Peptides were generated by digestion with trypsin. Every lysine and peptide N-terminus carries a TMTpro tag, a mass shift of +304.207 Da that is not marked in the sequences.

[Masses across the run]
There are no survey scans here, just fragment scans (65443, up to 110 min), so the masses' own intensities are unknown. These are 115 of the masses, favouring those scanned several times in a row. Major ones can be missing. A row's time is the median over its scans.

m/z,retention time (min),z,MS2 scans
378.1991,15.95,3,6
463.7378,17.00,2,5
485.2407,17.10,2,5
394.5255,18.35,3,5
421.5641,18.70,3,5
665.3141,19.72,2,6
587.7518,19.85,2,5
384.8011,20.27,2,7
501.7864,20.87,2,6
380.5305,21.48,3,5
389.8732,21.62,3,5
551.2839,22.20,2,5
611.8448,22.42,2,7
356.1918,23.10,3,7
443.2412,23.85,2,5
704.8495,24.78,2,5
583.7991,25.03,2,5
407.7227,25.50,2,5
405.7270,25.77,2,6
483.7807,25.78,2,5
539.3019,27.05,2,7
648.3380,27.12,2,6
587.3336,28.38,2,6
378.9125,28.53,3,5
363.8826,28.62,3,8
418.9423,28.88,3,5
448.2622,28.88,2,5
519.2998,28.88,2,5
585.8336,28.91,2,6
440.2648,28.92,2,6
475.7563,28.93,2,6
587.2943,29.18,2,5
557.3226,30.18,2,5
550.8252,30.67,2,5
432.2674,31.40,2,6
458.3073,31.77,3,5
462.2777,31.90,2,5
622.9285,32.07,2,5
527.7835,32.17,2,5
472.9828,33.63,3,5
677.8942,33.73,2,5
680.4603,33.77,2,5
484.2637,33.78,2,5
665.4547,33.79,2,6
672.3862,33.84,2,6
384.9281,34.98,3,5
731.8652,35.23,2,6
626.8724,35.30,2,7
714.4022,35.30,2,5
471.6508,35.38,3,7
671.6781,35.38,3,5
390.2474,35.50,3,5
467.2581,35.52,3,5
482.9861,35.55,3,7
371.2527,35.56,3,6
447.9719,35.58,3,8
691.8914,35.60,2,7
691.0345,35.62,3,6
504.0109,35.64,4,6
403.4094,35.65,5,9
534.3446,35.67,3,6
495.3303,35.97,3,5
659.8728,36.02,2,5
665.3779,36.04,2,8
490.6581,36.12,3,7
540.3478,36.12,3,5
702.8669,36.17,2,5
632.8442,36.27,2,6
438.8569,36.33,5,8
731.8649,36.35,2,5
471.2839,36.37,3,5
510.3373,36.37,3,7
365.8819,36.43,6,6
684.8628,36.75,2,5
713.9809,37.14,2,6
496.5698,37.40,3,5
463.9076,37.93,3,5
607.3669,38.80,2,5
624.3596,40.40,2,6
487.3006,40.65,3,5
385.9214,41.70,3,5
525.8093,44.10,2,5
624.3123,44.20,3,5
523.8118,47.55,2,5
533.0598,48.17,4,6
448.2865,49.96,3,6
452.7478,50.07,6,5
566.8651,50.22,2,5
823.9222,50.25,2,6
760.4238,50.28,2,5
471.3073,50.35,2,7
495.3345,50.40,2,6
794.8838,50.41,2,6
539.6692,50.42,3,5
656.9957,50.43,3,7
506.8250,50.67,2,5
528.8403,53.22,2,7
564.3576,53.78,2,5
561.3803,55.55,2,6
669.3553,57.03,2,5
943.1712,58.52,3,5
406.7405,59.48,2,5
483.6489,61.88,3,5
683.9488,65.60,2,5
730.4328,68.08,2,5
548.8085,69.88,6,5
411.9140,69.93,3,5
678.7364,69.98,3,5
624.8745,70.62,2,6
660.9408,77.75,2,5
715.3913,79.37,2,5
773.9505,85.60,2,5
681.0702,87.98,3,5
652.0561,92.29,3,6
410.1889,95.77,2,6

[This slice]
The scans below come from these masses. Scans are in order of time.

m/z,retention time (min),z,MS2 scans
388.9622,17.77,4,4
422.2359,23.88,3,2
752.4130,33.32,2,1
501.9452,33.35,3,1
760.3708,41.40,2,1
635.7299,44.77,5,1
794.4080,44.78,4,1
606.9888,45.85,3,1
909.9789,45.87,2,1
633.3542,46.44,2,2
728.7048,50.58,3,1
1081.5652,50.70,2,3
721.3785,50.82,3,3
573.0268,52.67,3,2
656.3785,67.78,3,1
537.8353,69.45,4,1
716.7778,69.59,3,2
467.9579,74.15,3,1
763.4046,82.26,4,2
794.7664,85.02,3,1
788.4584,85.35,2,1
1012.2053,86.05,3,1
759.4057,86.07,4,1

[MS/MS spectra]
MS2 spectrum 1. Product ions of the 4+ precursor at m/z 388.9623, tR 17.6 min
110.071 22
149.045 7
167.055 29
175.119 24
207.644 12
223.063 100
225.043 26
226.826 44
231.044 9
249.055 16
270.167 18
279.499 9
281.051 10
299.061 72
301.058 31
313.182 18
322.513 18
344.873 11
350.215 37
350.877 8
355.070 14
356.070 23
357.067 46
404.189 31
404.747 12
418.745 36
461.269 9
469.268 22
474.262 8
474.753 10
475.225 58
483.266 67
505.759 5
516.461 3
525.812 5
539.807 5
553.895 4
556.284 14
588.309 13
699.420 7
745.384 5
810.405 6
Fragment assignments: 110.071 [imm. H], 175.119 [y1], 279.499 [b4^3+], 322.513 [b5^3+], 350.215 [b3^2+], 404.189 [y3], 418.745 [b4^2+], 474.262 [b5-H2O^2+], 474.753 [b5-NH3^2+], 475.225 [y4], 483.266 [b5^2+], 505.759 [y8^2+], 539.807 [b6^2+], 556.284 [y9^2+], 588.309 [y5], 699.420 [b3]
ID: HTRHELANDR
Probability correct: 99%

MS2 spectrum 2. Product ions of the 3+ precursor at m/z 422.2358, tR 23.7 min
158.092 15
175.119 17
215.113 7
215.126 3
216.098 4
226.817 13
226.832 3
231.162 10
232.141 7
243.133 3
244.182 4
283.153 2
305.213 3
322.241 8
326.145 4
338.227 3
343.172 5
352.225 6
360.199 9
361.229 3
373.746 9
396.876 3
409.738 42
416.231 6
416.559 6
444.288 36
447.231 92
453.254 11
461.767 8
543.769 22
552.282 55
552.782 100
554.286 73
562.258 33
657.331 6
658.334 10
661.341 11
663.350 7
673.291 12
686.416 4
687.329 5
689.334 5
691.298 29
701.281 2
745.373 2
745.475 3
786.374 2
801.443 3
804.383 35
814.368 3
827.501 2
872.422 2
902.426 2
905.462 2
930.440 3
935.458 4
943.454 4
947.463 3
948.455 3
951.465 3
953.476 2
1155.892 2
Fragment assignments: 158.092 [y1-NH3], 175.119 [y1], 215.113 [y2-NH3], 216.098 [internal-SQ], 231.162 [b1^2+], 232.141 [y2], 243.133 [internal-IE], 305.213 [tag ion], 343.172 [y3-NH3], 352.225 [b3^2+], 360.199 [y3], 409.738 [b4^2+], 416.231 [parent-H2O^3+], 416.559 [parent-NH3^3+], 447.231 [y4], 453.254 [b5^2+], 562.258 [y5], 673.291 [y6-H2O], 686.416 [b3-NH3], 691.298 [y6], 786.374 [y7-H2O], 801.443 [b4-NH3], 804.383 [y7]
ID: RIEDSQGR
Probability correct: 99%

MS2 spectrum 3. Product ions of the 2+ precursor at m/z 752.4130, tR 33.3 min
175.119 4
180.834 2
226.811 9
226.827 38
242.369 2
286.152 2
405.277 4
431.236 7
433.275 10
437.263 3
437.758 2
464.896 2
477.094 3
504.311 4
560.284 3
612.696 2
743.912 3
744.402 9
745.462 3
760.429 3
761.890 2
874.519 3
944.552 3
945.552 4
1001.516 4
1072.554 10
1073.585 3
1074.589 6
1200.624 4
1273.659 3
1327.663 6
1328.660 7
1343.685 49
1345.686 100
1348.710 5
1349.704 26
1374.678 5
Fragment assignments: 175.119 [y1], 286.152 [y2-NH3], 405.277 [a1], 431.236 [y3], 433.275 [b1], 504.311 [b2], 560.284 [y4], 743.912 [parent-NH3^2+], 744.402 [y6], 760.429 [b4], 944.552 [b6], 1073.585 [b7]
ID: QAQQLAEQQR
Probability correct: 99%

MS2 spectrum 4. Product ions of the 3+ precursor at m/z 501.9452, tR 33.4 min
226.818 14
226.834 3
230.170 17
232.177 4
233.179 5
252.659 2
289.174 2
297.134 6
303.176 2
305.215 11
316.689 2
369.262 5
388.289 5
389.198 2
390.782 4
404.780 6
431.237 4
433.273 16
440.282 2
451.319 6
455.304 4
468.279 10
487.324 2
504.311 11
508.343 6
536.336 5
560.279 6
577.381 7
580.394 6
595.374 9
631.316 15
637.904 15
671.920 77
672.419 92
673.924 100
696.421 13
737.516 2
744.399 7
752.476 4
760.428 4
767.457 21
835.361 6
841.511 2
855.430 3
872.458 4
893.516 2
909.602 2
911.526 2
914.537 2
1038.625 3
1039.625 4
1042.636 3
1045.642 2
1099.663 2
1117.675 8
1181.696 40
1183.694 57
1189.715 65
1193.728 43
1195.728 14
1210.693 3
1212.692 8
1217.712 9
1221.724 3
The same neutral mass as scan 3, in a different charge state and at about the same time. The peaks in common include that scan's b1, b2, b4, y3, y4 and y6.
Fragment assignments: 303.176 [y2], 305.215 [tag ion], 431.237 [y3], 433.273 [b1], 504.311 [b2], 560.279 [y4], 631.316 [y5], 744.399 [y6], 760.428 [b4], 855.430 [y7-NH3], 872.458 [y7]
ID: QAQQLAEQQR
Probability correct: 90%

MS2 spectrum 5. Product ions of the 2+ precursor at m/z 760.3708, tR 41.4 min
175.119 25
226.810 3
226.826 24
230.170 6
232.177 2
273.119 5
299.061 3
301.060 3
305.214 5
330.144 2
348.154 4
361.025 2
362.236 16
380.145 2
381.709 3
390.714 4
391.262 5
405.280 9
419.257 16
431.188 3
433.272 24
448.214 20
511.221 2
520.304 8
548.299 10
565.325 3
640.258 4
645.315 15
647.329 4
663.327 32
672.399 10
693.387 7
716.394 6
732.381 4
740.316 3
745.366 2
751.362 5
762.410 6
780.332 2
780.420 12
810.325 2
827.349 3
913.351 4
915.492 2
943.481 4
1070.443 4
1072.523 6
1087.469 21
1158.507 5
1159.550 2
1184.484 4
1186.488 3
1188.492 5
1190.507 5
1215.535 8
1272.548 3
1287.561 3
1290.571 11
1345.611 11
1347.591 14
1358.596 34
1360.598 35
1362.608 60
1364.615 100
Fragment assignments: 175.119 [y1], 273.119 [y2-NH3], 305.214 [tag ion], 330.144 [internal-PYS-H2O], 348.154 [internal-PYS], 362.236 [b1], 380.145 [internal-SYE], 405.280 [a2], 431.188 [y4-NH3], 433.272 [b2], 448.214 [y4], 511.221 [internal-PYSY], 640.258 [internal-PYSYE], 693.387 [b4], 740.316 [y6], 751.362 [parent-H2O^2+], 762.410 [b5-H2O], 780.420 [b5], 810.325 [y7-NH3], 827.349 [y7], 915.492 [a6], 943.481 [b6], 1070.443 [y9-NH3], 1072.523 [b7], 1087.469 [y9], 1158.507 [y10], 1159.550 [b8], 1345.611 [b10]
ID: GAPYSYESADR
Probability correct: 99%

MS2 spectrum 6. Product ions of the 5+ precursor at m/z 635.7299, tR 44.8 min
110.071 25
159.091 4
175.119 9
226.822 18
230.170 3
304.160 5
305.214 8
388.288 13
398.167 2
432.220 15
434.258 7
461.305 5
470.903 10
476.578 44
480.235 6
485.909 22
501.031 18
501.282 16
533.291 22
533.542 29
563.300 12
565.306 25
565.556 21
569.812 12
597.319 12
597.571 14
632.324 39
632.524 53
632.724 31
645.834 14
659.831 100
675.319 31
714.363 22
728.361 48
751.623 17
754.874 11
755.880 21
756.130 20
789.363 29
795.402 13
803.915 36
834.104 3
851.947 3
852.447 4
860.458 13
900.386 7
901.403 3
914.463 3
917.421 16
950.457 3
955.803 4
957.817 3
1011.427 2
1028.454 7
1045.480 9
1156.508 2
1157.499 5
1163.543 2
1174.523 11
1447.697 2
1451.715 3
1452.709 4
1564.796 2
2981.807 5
Fragment assignments: 110.071 [imm. H], 159.091 [imm. W], 175.119 [y1], 304.160 [y2], 305.214 [tag ion], 432.220 [y3], 434.258 [b1], 485.909 [b9^3+], 563.300 [b2], 632.324 [parent-NH3^5+], 632.524 [parent-NH3^5+ 13C], 632.724 [parent-NH3^5+ 13C2], 659.831 [b8^2+], 675.319 [y5], 728.361 [b9^2+], 789.363 [y6], 795.402 [y10-NH3^2+], 803.915 [y10^2+], 834.104 [b15^3+], 851.947 [y11-NH3^2+], 852.447 [y11-NH3^2+ 13C], 860.458 [y11^2+], 900.386 [y7-NH3], 914.463 [y19^3+], 917.421 [y7], 957.817 [b18^3+], 1028.454 [y8-NH3], 1045.480 [y8], 1156.508 [y9-H2O], 1157.499 [y9-NH3], 1174.523 [y9]
ID: EELERENNHLKEQQNGWQER
Probability correct: 99%

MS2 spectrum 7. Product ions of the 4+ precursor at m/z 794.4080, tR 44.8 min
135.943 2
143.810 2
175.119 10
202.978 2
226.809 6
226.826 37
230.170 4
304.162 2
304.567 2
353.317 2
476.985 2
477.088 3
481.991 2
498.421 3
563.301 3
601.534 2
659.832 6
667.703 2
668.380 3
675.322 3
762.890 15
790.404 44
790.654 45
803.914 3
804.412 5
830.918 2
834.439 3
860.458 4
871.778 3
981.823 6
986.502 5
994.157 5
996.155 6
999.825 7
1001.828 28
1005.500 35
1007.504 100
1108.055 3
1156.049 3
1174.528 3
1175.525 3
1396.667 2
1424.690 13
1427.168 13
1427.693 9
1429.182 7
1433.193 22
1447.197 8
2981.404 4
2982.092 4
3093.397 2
Same neutral mass as scan 6, at another charge and at about the same time. The peaks in common include scan 6's b2, b8^2+, y1, y2, y5, y9, y10^2+ and y11^2+.
Fragment assignments: 175.119 [y1], 304.162 [y2], 563.301 [b2], 659.832 [b8^2+], 667.703 [b11^3+], 675.322 [y5], 803.914 [y10^2+], 804.412 [y10^2+ 13C], 860.458 [y11^2+], 1174.528 [y9], 1175.525 [y9 13C]
ID: EELERENNHLKEQQNGWQER
Probability correct: 90%

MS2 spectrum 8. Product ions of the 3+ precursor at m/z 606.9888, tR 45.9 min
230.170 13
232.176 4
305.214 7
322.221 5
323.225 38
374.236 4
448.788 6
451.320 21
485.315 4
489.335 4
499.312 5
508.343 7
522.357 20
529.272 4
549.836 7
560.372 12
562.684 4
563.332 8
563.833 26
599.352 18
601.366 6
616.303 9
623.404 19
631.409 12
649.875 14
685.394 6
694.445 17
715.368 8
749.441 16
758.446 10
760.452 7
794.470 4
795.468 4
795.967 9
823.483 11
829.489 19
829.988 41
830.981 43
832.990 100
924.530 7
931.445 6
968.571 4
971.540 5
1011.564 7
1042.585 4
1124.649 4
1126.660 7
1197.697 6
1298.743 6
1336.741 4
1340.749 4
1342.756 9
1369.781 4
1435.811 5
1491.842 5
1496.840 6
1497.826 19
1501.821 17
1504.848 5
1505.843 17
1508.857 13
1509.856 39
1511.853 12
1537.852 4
Fragment assignments: 305.214 [tag ion], 489.335 [b2], 529.272 [y4], 560.372 [b3], 616.303 [y5], 631.409 [b4], 715.368 [y6], 760.452 [b5], 931.445 [y8]
ID: ALAAEQSEVSPEQR
Probability correct: 90%

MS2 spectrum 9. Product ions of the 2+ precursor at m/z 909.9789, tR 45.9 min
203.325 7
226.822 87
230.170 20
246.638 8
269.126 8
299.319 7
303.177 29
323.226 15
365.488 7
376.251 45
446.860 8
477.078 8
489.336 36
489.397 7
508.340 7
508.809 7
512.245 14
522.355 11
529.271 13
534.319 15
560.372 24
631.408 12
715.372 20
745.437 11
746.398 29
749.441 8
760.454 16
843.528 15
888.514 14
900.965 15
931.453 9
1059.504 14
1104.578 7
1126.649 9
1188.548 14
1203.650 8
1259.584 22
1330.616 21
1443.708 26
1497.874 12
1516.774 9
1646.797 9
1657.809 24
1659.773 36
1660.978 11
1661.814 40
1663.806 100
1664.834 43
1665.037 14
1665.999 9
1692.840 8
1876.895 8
Same neutral mass as scan 8, in a different charge state and at about the same time. The peaks in common include that scan's b2, b3, b4, b5, y4, y6 and y8.
Fragment assignments: 303.177 [y2], 376.251 [b1], 489.336 [b2], 512.245 [y4-NH3], 529.271 [y4], 560.372 [b3], 631.408 [b4], 715.372 [y6], 760.454 [b5], 888.514 [b6], 900.965 [parent-H2O^2+], 931.453 [y8], 1059.504 [y9], 1104.578 [b8], 1188.548 [y10], 1203.650 [b9], 1259.584 [y11], 1330.616 [y12], 1443.708 [y13], 1516.774 [b12]
ID: ALAAEQSEVSPEQR
Probability correct: 99%

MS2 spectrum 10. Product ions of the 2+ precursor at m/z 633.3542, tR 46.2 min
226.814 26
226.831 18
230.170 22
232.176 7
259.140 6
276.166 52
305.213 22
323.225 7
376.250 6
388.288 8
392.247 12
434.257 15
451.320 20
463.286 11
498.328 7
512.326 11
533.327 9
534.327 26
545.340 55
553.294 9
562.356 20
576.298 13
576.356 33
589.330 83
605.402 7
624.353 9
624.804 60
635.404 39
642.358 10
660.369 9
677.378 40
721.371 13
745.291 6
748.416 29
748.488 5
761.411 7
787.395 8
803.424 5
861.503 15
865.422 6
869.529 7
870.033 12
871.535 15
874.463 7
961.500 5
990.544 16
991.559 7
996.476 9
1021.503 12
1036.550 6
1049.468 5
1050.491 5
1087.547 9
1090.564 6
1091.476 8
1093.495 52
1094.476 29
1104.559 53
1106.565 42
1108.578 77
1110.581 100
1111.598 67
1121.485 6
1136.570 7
Fragment assignments: nothing assigned
ID: none found
Several fragments fit a peptide of similar m/z: AETDGSILR, charge 2, m/z 633.35; its peaks: 545.340 [y5], 660.369 [y6], 721.371 [b4], 761.411 [y7], 865.422 [b6]

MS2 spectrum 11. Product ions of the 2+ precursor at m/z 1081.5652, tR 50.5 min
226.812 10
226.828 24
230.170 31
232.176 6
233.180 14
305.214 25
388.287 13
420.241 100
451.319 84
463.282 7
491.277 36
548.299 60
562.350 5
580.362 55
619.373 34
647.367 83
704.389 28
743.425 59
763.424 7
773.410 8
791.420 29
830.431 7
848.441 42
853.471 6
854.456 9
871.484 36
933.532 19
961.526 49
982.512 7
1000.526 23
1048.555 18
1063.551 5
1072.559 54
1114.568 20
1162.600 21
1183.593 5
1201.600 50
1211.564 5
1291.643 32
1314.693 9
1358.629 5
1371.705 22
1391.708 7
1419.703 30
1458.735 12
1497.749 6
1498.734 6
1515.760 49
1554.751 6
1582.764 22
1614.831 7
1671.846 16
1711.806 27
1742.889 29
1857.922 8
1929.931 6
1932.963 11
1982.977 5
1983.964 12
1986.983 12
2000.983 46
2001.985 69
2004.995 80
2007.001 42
Fragment assignments: 305.214 [tag ion], 420.241 [b1], 451.319 [y1], 463.282 [a2], 491.277 [b2], 548.299 [b3], 562.350 [y2-H2O], 580.362 [y2], 619.373 [a4], 647.367 [b4], 704.389 [b5], 743.425 [y3], 763.424 [a6], 773.410 [b6-H2O], 791.420 [b6], 830.431 [b7-H2O], 848.441 [b7], 853.471 [y4-H2O], 854.456 [y4-NH3], 871.484 [y4], 933.532 [a8], 961.526 [b8], 982.512 [y5-H2O], 1000.526 [y5], 1048.555 [b9], 1072.559 [parent-H2O^2+], 1114.568 [y6], 1162.600 [b10], 1183.593 [y7-H2O], 1201.600 [y7], 1291.643 [b11], 1314.693 [y8], 1371.705 [y9], 1391.708 [a12], 1419.703 [b12], 1458.735 [y10], 1497.749 [y11-H2O], 1498.734 [y11-NH3], 1515.760 [y11], 1582.764 [b13], 1614.831 [y12], 1671.846 [y13], 1711.806 [b14], 1742.889 [y14]
ID: DAGVGSGISNEQYEK
Probability correct: 99%

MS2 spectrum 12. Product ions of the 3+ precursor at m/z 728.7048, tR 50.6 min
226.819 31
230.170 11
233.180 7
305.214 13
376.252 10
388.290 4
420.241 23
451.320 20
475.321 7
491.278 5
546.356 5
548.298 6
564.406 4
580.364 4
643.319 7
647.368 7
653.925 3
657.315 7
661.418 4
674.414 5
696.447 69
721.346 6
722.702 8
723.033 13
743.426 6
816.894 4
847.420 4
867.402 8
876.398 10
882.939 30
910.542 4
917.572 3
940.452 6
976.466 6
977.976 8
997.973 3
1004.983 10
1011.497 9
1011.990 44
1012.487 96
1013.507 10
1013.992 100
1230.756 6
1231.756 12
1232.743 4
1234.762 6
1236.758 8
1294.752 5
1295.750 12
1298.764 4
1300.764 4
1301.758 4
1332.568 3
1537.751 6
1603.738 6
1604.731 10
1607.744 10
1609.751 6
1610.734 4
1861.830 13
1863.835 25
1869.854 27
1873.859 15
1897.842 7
Against scan 11, this peptide measures about 21.98 Da heavier. Recurring here: that scan's b1, b2, b3, b4, y1, y2 and y3. Shifted by that mass: that scan's y11 to 1537.751.
Fragment assignments: 305.214 [tag ion], 420.241 [b1], 451.320 [y1], 491.278 [b2], 548.298 [b3], 580.364 [y2], 647.368 [b4], 722.702 [parent-H2O^3+], 723.033 [parent-NH3^3+], 743.426 [y3], 847.420 [y13^2+], 882.939 [y14^2+], 1537.751 [y11]
ID: DAGVGSGISNEQYEK with a sodium ion in place of a proton (+21.982 Da); the site is not settled
Probability correct: 90%

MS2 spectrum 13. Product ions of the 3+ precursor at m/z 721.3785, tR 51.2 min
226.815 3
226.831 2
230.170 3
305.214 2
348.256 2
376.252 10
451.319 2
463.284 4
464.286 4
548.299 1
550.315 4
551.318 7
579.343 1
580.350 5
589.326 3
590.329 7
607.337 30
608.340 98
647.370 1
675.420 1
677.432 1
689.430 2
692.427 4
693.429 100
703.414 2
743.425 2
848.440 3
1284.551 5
Same neutral mass as scan 11, at another charge. Recurring here: that scan's b3, b4, b7, y1 and y3.
Fragment assignments: 305.214 [tag ion], 451.319 [y1], 463.284 [a2], 548.299 [b3], 647.370 [b4], 743.425 [y3], 848.440 [b7]
ID: DAGVGSGISNEQYEK
Probability correct: 90%

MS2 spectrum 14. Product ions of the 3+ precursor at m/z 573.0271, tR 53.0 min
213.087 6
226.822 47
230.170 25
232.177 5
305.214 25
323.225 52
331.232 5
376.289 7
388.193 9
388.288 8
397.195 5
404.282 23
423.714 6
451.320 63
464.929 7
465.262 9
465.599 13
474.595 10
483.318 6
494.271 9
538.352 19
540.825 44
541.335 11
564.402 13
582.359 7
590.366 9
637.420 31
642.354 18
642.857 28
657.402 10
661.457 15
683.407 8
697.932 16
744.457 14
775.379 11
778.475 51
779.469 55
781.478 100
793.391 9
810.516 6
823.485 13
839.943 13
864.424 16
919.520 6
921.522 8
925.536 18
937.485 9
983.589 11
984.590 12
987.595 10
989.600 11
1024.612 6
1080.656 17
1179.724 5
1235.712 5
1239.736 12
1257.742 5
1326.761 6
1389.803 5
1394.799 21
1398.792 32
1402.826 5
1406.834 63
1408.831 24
Fragment assignments: 305.214 [tag ion], 451.320 [y1], 483.318 [b3^2+], 538.352 [y2], 590.366 [b5^2+], 637.420 [y3], 1080.656 [b4], 1179.724 [b5]
ID: LDKDVSK
Probability correct: 45%

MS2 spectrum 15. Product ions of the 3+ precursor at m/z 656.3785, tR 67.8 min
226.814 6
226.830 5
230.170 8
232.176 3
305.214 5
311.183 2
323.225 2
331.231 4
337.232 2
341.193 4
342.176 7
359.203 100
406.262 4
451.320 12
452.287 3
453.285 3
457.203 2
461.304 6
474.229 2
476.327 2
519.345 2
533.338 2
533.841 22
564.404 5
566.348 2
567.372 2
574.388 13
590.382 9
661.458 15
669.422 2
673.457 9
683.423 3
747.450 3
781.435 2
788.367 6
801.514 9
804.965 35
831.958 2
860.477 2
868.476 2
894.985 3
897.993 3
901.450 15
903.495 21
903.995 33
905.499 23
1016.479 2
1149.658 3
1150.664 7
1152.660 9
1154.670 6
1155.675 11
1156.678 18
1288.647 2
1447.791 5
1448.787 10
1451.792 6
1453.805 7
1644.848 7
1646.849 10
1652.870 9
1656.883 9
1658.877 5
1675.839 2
Fragment assignments: 305.214 [tag ion], 341.193 [y3-H2O], 342.176 [y3-NH3], 359.203 [y3], 406.262 [b1], 457.203 [y4-NH3], 474.229 [y4], 476.327 [b3^2+], 519.345 [b2], 533.841 [b4^2+], 590.382 [b5^2+], 683.423 [b6^2+], 747.450 [b7^2+], 781.435 [y10^2+], 788.367 [y6], 804.965 [b8^2+], 901.450 [y7], 1016.479 [y8], 1448.787 [y9]
ID: TLKDIWQDPSR
Probability correct: 99%

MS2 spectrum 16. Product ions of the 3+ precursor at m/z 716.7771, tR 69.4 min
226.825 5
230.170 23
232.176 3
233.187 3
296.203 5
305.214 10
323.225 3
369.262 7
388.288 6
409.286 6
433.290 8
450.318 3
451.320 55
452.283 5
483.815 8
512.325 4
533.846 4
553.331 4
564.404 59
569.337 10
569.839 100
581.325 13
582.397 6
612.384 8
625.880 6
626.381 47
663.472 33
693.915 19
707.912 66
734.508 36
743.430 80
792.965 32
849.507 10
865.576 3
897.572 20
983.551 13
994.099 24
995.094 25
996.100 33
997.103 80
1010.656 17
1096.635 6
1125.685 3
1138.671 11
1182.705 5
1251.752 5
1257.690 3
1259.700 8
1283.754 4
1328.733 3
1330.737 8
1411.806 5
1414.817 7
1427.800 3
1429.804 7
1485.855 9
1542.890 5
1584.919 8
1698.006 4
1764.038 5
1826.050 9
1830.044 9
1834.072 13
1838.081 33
Fragment assignments: 305.214 [tag ion], 369.262 [b1^2+], 433.290 [b2^2+], 451.320 [y1], 483.815 [b3^2+], 512.325 [b4^2+], 564.404 [y2], 569.839 [b5^2+], 626.381 [b6^2+], 663.472 [y3], 707.912 [b7^2+], 734.508 [y4], 743.430 [b8^2+], 792.965 [b9^2+], 849.507 [b10^2+], 865.576 [b2], 897.572 [y5], 1010.656 [y6], 1125.685 [y7], 1138.671 [b5], 1182.705 [y8], 1251.752 [b6], 1283.754 [y9], 1411.806 [y10], 1414.817 [b7], 1485.855 [b8], 1584.919 [b9], 1698.006 [b10]
ID: KQTGDLYAVLK
Probability correct: 99%

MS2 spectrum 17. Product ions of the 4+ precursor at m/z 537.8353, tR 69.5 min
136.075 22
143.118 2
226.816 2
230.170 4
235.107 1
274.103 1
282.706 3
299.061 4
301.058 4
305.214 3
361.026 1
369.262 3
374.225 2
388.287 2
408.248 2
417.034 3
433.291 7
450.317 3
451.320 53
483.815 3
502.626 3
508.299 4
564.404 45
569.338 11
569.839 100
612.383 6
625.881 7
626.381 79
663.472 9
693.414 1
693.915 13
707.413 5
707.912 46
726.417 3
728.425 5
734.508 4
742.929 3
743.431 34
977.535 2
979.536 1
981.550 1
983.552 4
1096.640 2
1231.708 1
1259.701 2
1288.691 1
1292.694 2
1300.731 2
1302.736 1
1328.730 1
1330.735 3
The same neutral mass as scan 16, at another charge and at about the same time. Shared peaks include that scan's b5^2+, b6^2+, b7^2+, b8^2+, y1, y2, y3 and y4.
Fragment assignments: 136.075 [imm. Y], 235.107 [internal-YA], 274.103 [internal-TGD], 282.706 [y2^2+], 305.214 [tag ion], 369.262 [b1^2+], 433.291 [b2^2+], 451.320 [y1], 483.815 [b3^2+], 564.404 [y2], 569.839 [b5^2+], 626.381 [b6^2+], 663.472 [y3], 707.912 [b7^2+], 734.508 [y4], 743.431 [b8^2+]
ID: KQTGDLYAVLK
Probability correct: 99%

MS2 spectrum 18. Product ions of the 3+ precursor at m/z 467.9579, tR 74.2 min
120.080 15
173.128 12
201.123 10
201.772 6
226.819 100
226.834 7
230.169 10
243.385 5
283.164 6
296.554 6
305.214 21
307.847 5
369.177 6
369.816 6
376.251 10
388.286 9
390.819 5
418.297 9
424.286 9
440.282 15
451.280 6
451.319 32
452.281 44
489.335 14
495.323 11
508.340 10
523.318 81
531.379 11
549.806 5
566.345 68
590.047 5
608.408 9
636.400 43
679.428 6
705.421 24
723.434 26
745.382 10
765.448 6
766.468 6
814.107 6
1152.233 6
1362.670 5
Fragment assignments: 120.080 [imm. F], 173.128 [internal-IS-CO], 201.123 [internal-IS], 305.214 [tag ion], 424.286 [a1], 451.319 [y1], 452.281 [b1], 495.323 [a2], 523.318 [b2], 566.345 [y2], 608.408 [a3], 636.400 [b3], 679.428 [y3], 705.421 [b4-H2O], 723.434 [b4], 766.468 [y4]
ID: FAISIDK
Probability correct: 99%

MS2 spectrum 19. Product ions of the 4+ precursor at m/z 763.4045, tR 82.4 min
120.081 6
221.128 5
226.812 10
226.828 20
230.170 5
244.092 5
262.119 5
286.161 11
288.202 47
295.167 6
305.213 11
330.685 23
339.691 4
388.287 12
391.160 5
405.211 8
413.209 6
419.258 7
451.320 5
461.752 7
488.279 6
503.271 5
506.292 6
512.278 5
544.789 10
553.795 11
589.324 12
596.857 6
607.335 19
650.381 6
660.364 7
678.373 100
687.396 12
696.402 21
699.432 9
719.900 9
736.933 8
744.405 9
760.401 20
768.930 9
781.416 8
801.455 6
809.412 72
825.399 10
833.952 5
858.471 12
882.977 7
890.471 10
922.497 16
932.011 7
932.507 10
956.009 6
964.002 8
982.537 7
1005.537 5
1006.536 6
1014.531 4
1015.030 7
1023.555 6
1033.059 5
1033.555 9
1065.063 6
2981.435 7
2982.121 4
Fragment assignments: 120.081 [imm. F], 244.092 [internal-NE], 262.119 [internal-FN], 288.202 [y2], 305.213 [tag ion], 391.160 [internal-FNE], 419.258 [b1], 488.279 [b2-H2O], 506.292 [b2], 589.324 [b3-H2O], 596.857 [y7^2+], 607.335 [b3], 650.381 [a4], 660.364 [b4-H2O], 678.373 [b4], 696.402 [y6-CH4SO], 736.933 [y10-CH4SO^2+], 760.401 [y6], 768.930 [y10^2+], 781.416 [a5], 809.412 [b5], 858.471 [y12-CH4SO^2+], 890.471 [y12^2+], 922.497 [b6], 932.011 [y13-CH4SO^2+], 932.507 [y13-CH4SO^2+ 13C], 964.002 [y13^2+], 982.537 [y14-CH4SO^2+], 1005.537 [b7-H2O], 1006.536 [b7-H2O 13C], 1014.531 [y14^2+], 1015.030 [y14^2+ 13C], 1023.555 [b7], 1033.059 [y15-CH4SO^2+], 1033.555 [y15-CH4SO^2+ 13C], 1065.063 [y15^2+]
ID: NSTAMLTTFNEVNMKPIM[Oxidation]DLR
Probability correct: 95%

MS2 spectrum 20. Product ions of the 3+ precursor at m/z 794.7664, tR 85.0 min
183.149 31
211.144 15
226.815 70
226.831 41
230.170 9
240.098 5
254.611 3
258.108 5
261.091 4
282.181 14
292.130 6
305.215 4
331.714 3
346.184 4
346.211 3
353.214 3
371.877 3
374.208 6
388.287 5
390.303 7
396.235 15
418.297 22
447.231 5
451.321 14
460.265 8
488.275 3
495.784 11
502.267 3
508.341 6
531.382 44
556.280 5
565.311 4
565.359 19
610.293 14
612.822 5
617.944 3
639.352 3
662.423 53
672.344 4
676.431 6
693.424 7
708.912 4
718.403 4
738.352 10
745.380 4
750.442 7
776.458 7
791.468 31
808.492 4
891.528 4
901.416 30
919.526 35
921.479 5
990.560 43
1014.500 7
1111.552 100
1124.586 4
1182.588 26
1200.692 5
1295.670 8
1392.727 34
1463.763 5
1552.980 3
Fragment assignments: 183.149 [internal-PI-CO], 211.144 [internal-PI], 240.098 [internal-EQ-H2O], 258.108 [internal-EQ], 261.091 [internal-ME], 282.181 [internal-API], 292.130 [internal-YQ], 305.215 [tag ion], 346.184 [y3], 374.208 [internal-PIY], 390.303 [a1], 418.297 [b1], 447.231 [y4], 502.267 [internal-PIYQ], 531.382 [b2], 556.280 [y9^2+], 610.293 [y5], 662.423 [b3], 738.352 [y6], 791.468 [b4], 891.528 [a5], 901.416 [y7], 919.526 [b5], 990.560 [b6], 1014.500 [y8], 1111.552 [y9], 1182.588 [y10], 1200.692 [b8], 1295.670 [y11], 1392.727 [y12], 1463.763 [y13]
ID: ILMEQAPIAPIYQYTNGR
Probability correct: 99%

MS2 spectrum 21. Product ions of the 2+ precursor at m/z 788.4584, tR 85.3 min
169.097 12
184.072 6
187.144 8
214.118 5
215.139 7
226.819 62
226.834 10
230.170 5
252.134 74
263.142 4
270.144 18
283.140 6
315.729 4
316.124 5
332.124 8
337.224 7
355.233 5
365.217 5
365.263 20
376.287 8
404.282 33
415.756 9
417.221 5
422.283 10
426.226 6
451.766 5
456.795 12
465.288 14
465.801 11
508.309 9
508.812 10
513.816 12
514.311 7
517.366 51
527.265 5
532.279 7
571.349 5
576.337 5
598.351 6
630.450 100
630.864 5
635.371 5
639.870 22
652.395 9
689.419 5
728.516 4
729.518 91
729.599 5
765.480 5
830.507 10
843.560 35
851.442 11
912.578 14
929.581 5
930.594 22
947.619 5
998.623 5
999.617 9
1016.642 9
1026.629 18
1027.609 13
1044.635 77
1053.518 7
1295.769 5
Fragment assignments: 169.097 [internal-PA], 187.144 [internal-TI-CO], 214.118 [internal-VN], 215.139 [internal-TI], 252.134 [internal-PAT-H2O], 263.142 [y2], 270.144 [internal-PAT], 283.140 [internal-NPA], 316.124 [internal-NSN], 376.287 [a1], 404.282 [b1], 517.366 [b2], 532.279 [y5], 630.450 [b3], 729.518 [b4], 843.560 [b5], 912.578 [b6-H2O], 930.594 [b6], 1016.642 [a7], 1026.629 [b7-H2O], 1027.609 [b7-NH3], 1044.635 [b7], 1295.769 [b10-H2O]
ID: VILVNSNPATIM
Probability correct: 99%

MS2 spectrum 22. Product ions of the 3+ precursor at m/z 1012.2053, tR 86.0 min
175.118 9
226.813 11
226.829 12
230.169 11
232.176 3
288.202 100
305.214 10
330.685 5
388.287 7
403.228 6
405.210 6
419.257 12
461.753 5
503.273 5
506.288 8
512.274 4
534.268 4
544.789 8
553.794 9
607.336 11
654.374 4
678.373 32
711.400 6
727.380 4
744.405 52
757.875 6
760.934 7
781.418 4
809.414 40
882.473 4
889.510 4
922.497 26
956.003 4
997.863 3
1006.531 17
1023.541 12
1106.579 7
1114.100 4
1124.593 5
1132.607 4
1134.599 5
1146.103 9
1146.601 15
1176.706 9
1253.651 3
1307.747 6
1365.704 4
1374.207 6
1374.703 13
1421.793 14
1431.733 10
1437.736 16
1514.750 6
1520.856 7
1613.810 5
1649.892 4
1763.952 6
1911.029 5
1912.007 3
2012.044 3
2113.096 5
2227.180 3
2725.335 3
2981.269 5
Against scan 19, the neutral mass is about 15.99 Da lighter. The peaks in common include that scan's b1, b2, b3, b4, b5, b6, b7 and y2. Moved by the same mass, divided by the ion's charge: scan 19's y6 to 744.405, y10^2+ to 760.934, y12^2+ to 882.473, y13^2+ to 956.003, y14^2+ to 1006.531.
Fragment assignments: 175.118 [y1], 288.202 [y2], 305.214 [tag ion], 403.228 [y3], 419.257 [b1], 506.288 [b2], 534.268 [y4], 607.336 [b3], 654.374 [y8^2+], 678.373 [b4], 711.400 [y9^2+], 727.380 [y6-NH3], 744.405 [y6], 760.934 [y10^2+], 781.418 [a5], 809.414 [b5], 882.473 [y12^2+], 922.497 [b6], 956.003 [y13^2+], 1006.531 [y14^2+], 1023.541 [b7], 1106.579 [b8-H2O], 1124.593 [b8], 1146.103 [b15^2+], 1146.601 [b15^2+ 13C], 1176.706 [y7], 1253.651 [b9-H2O], 1307.747 [y8], 1365.704 [b19-NH3^2+], 1374.207 [b19^2+], 1374.703 [b19^2+ 13C], 1421.793 [y9], 1514.750 [b11], 1520.856 [y10], 1613.810 [b12], 1649.892 [y11], 1763.952 [y12], 1911.029 [y13], 2012.044 [y14], 2113.096 [y15]
ID: NSTAMLTTFNEVNMKPIMDLR
Probability correct: 99%

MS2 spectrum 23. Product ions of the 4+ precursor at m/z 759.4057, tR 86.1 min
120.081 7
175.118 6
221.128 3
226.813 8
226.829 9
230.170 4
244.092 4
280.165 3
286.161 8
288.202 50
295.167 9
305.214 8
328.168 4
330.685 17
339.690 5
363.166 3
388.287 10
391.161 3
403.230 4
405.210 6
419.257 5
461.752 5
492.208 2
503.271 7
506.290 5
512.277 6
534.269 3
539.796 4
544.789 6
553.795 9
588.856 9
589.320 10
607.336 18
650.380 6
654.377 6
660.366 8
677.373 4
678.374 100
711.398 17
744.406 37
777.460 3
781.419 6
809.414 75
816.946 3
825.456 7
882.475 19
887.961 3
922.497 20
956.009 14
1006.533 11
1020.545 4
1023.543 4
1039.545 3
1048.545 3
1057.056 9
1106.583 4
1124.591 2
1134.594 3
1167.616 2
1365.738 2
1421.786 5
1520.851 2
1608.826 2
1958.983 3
Same neutral mass as scan 22, at another charge and at about the same time. Shared peaks include that scan's y6, y8^2+, y9, y9^2+, y10, y12^2+, y13^2+ and y14^2+.
Fragment assignments: 120.081 [imm. F], 175.118 [y1], 244.092 [internal-NE], 288.202 [y2], 305.214 [tag ion], 363.166 [internal-TFN], 391.161 [internal-FNE], 403.230 [y3], 419.257 [b1], 492.208 [internal-TFNE], 506.290 [b2], 534.269 [y4], 588.856 [y7^2+], 589.320 [b3-H2O], 607.336 [b3], 650.380 [a4], 654.377 [y8^2+], 660.366 [b4-H2O], 678.374 [b4], 711.398 [y9^2+], 744.406 [y6], 777.460 [internal-VNMK], 781.419 [a5], 809.414 [b5], 816.946 [y11-NH3^2+], 825.456 [y11^2+], 882.475 [y12^2+], 922.497 [b6], 956.009 [y13^2+], 1006.533 [y14^2+], 1023.543 [b7], 1048.545 [y15-NH3^2+], 1057.056 [y15^2+], 1106.583 [b8-H2O], 1124.591 [b8], 1421.786 [y9], 1520.851 [y10]
ID: NSTAMLTTFNEVNMKPIMDLR
Probability correct: 99%

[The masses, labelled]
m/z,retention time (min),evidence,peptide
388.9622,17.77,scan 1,HTRHELANDR
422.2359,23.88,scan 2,RIEDSQGR
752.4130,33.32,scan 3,QAQQLAEQQR
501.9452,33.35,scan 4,QAQQLAEQQR
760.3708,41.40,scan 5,GAPYSYESADR
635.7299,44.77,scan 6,EELERENNHLKEQQNGWQER
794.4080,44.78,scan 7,EELERENNHLKEQQNGWQER
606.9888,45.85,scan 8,ALAAEQSEVSPEQR
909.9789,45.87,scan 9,ALAAEQSEVSPEQR
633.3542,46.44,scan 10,unknown
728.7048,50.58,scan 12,"DAGVGSGISNEQYEK and a sodium ion in place of a proton (+21.982 Da), position not fixed by the fragments"
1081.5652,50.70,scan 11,DAGVGSGISNEQYEK
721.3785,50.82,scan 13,DAGVGSGISNEQYEK
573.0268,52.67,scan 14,LDKDVSK (only a guess)
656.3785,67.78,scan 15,TLKDIWQDPSR
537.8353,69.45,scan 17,KQTGDLYAVLK
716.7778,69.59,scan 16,KQTGDLYAVLK
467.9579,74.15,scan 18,FAISIDK
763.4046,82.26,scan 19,NSTAMLTTFNEVNMKPIM[Oxidation]DLR
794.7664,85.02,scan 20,ILMEQAPIAPIYQYTNGR
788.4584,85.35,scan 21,VILVNSNPATIM
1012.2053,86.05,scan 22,NSTAMLTTFNEVNMKPIMDLR
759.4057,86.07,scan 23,NSTAMLTTFNEVNMKPIMDLR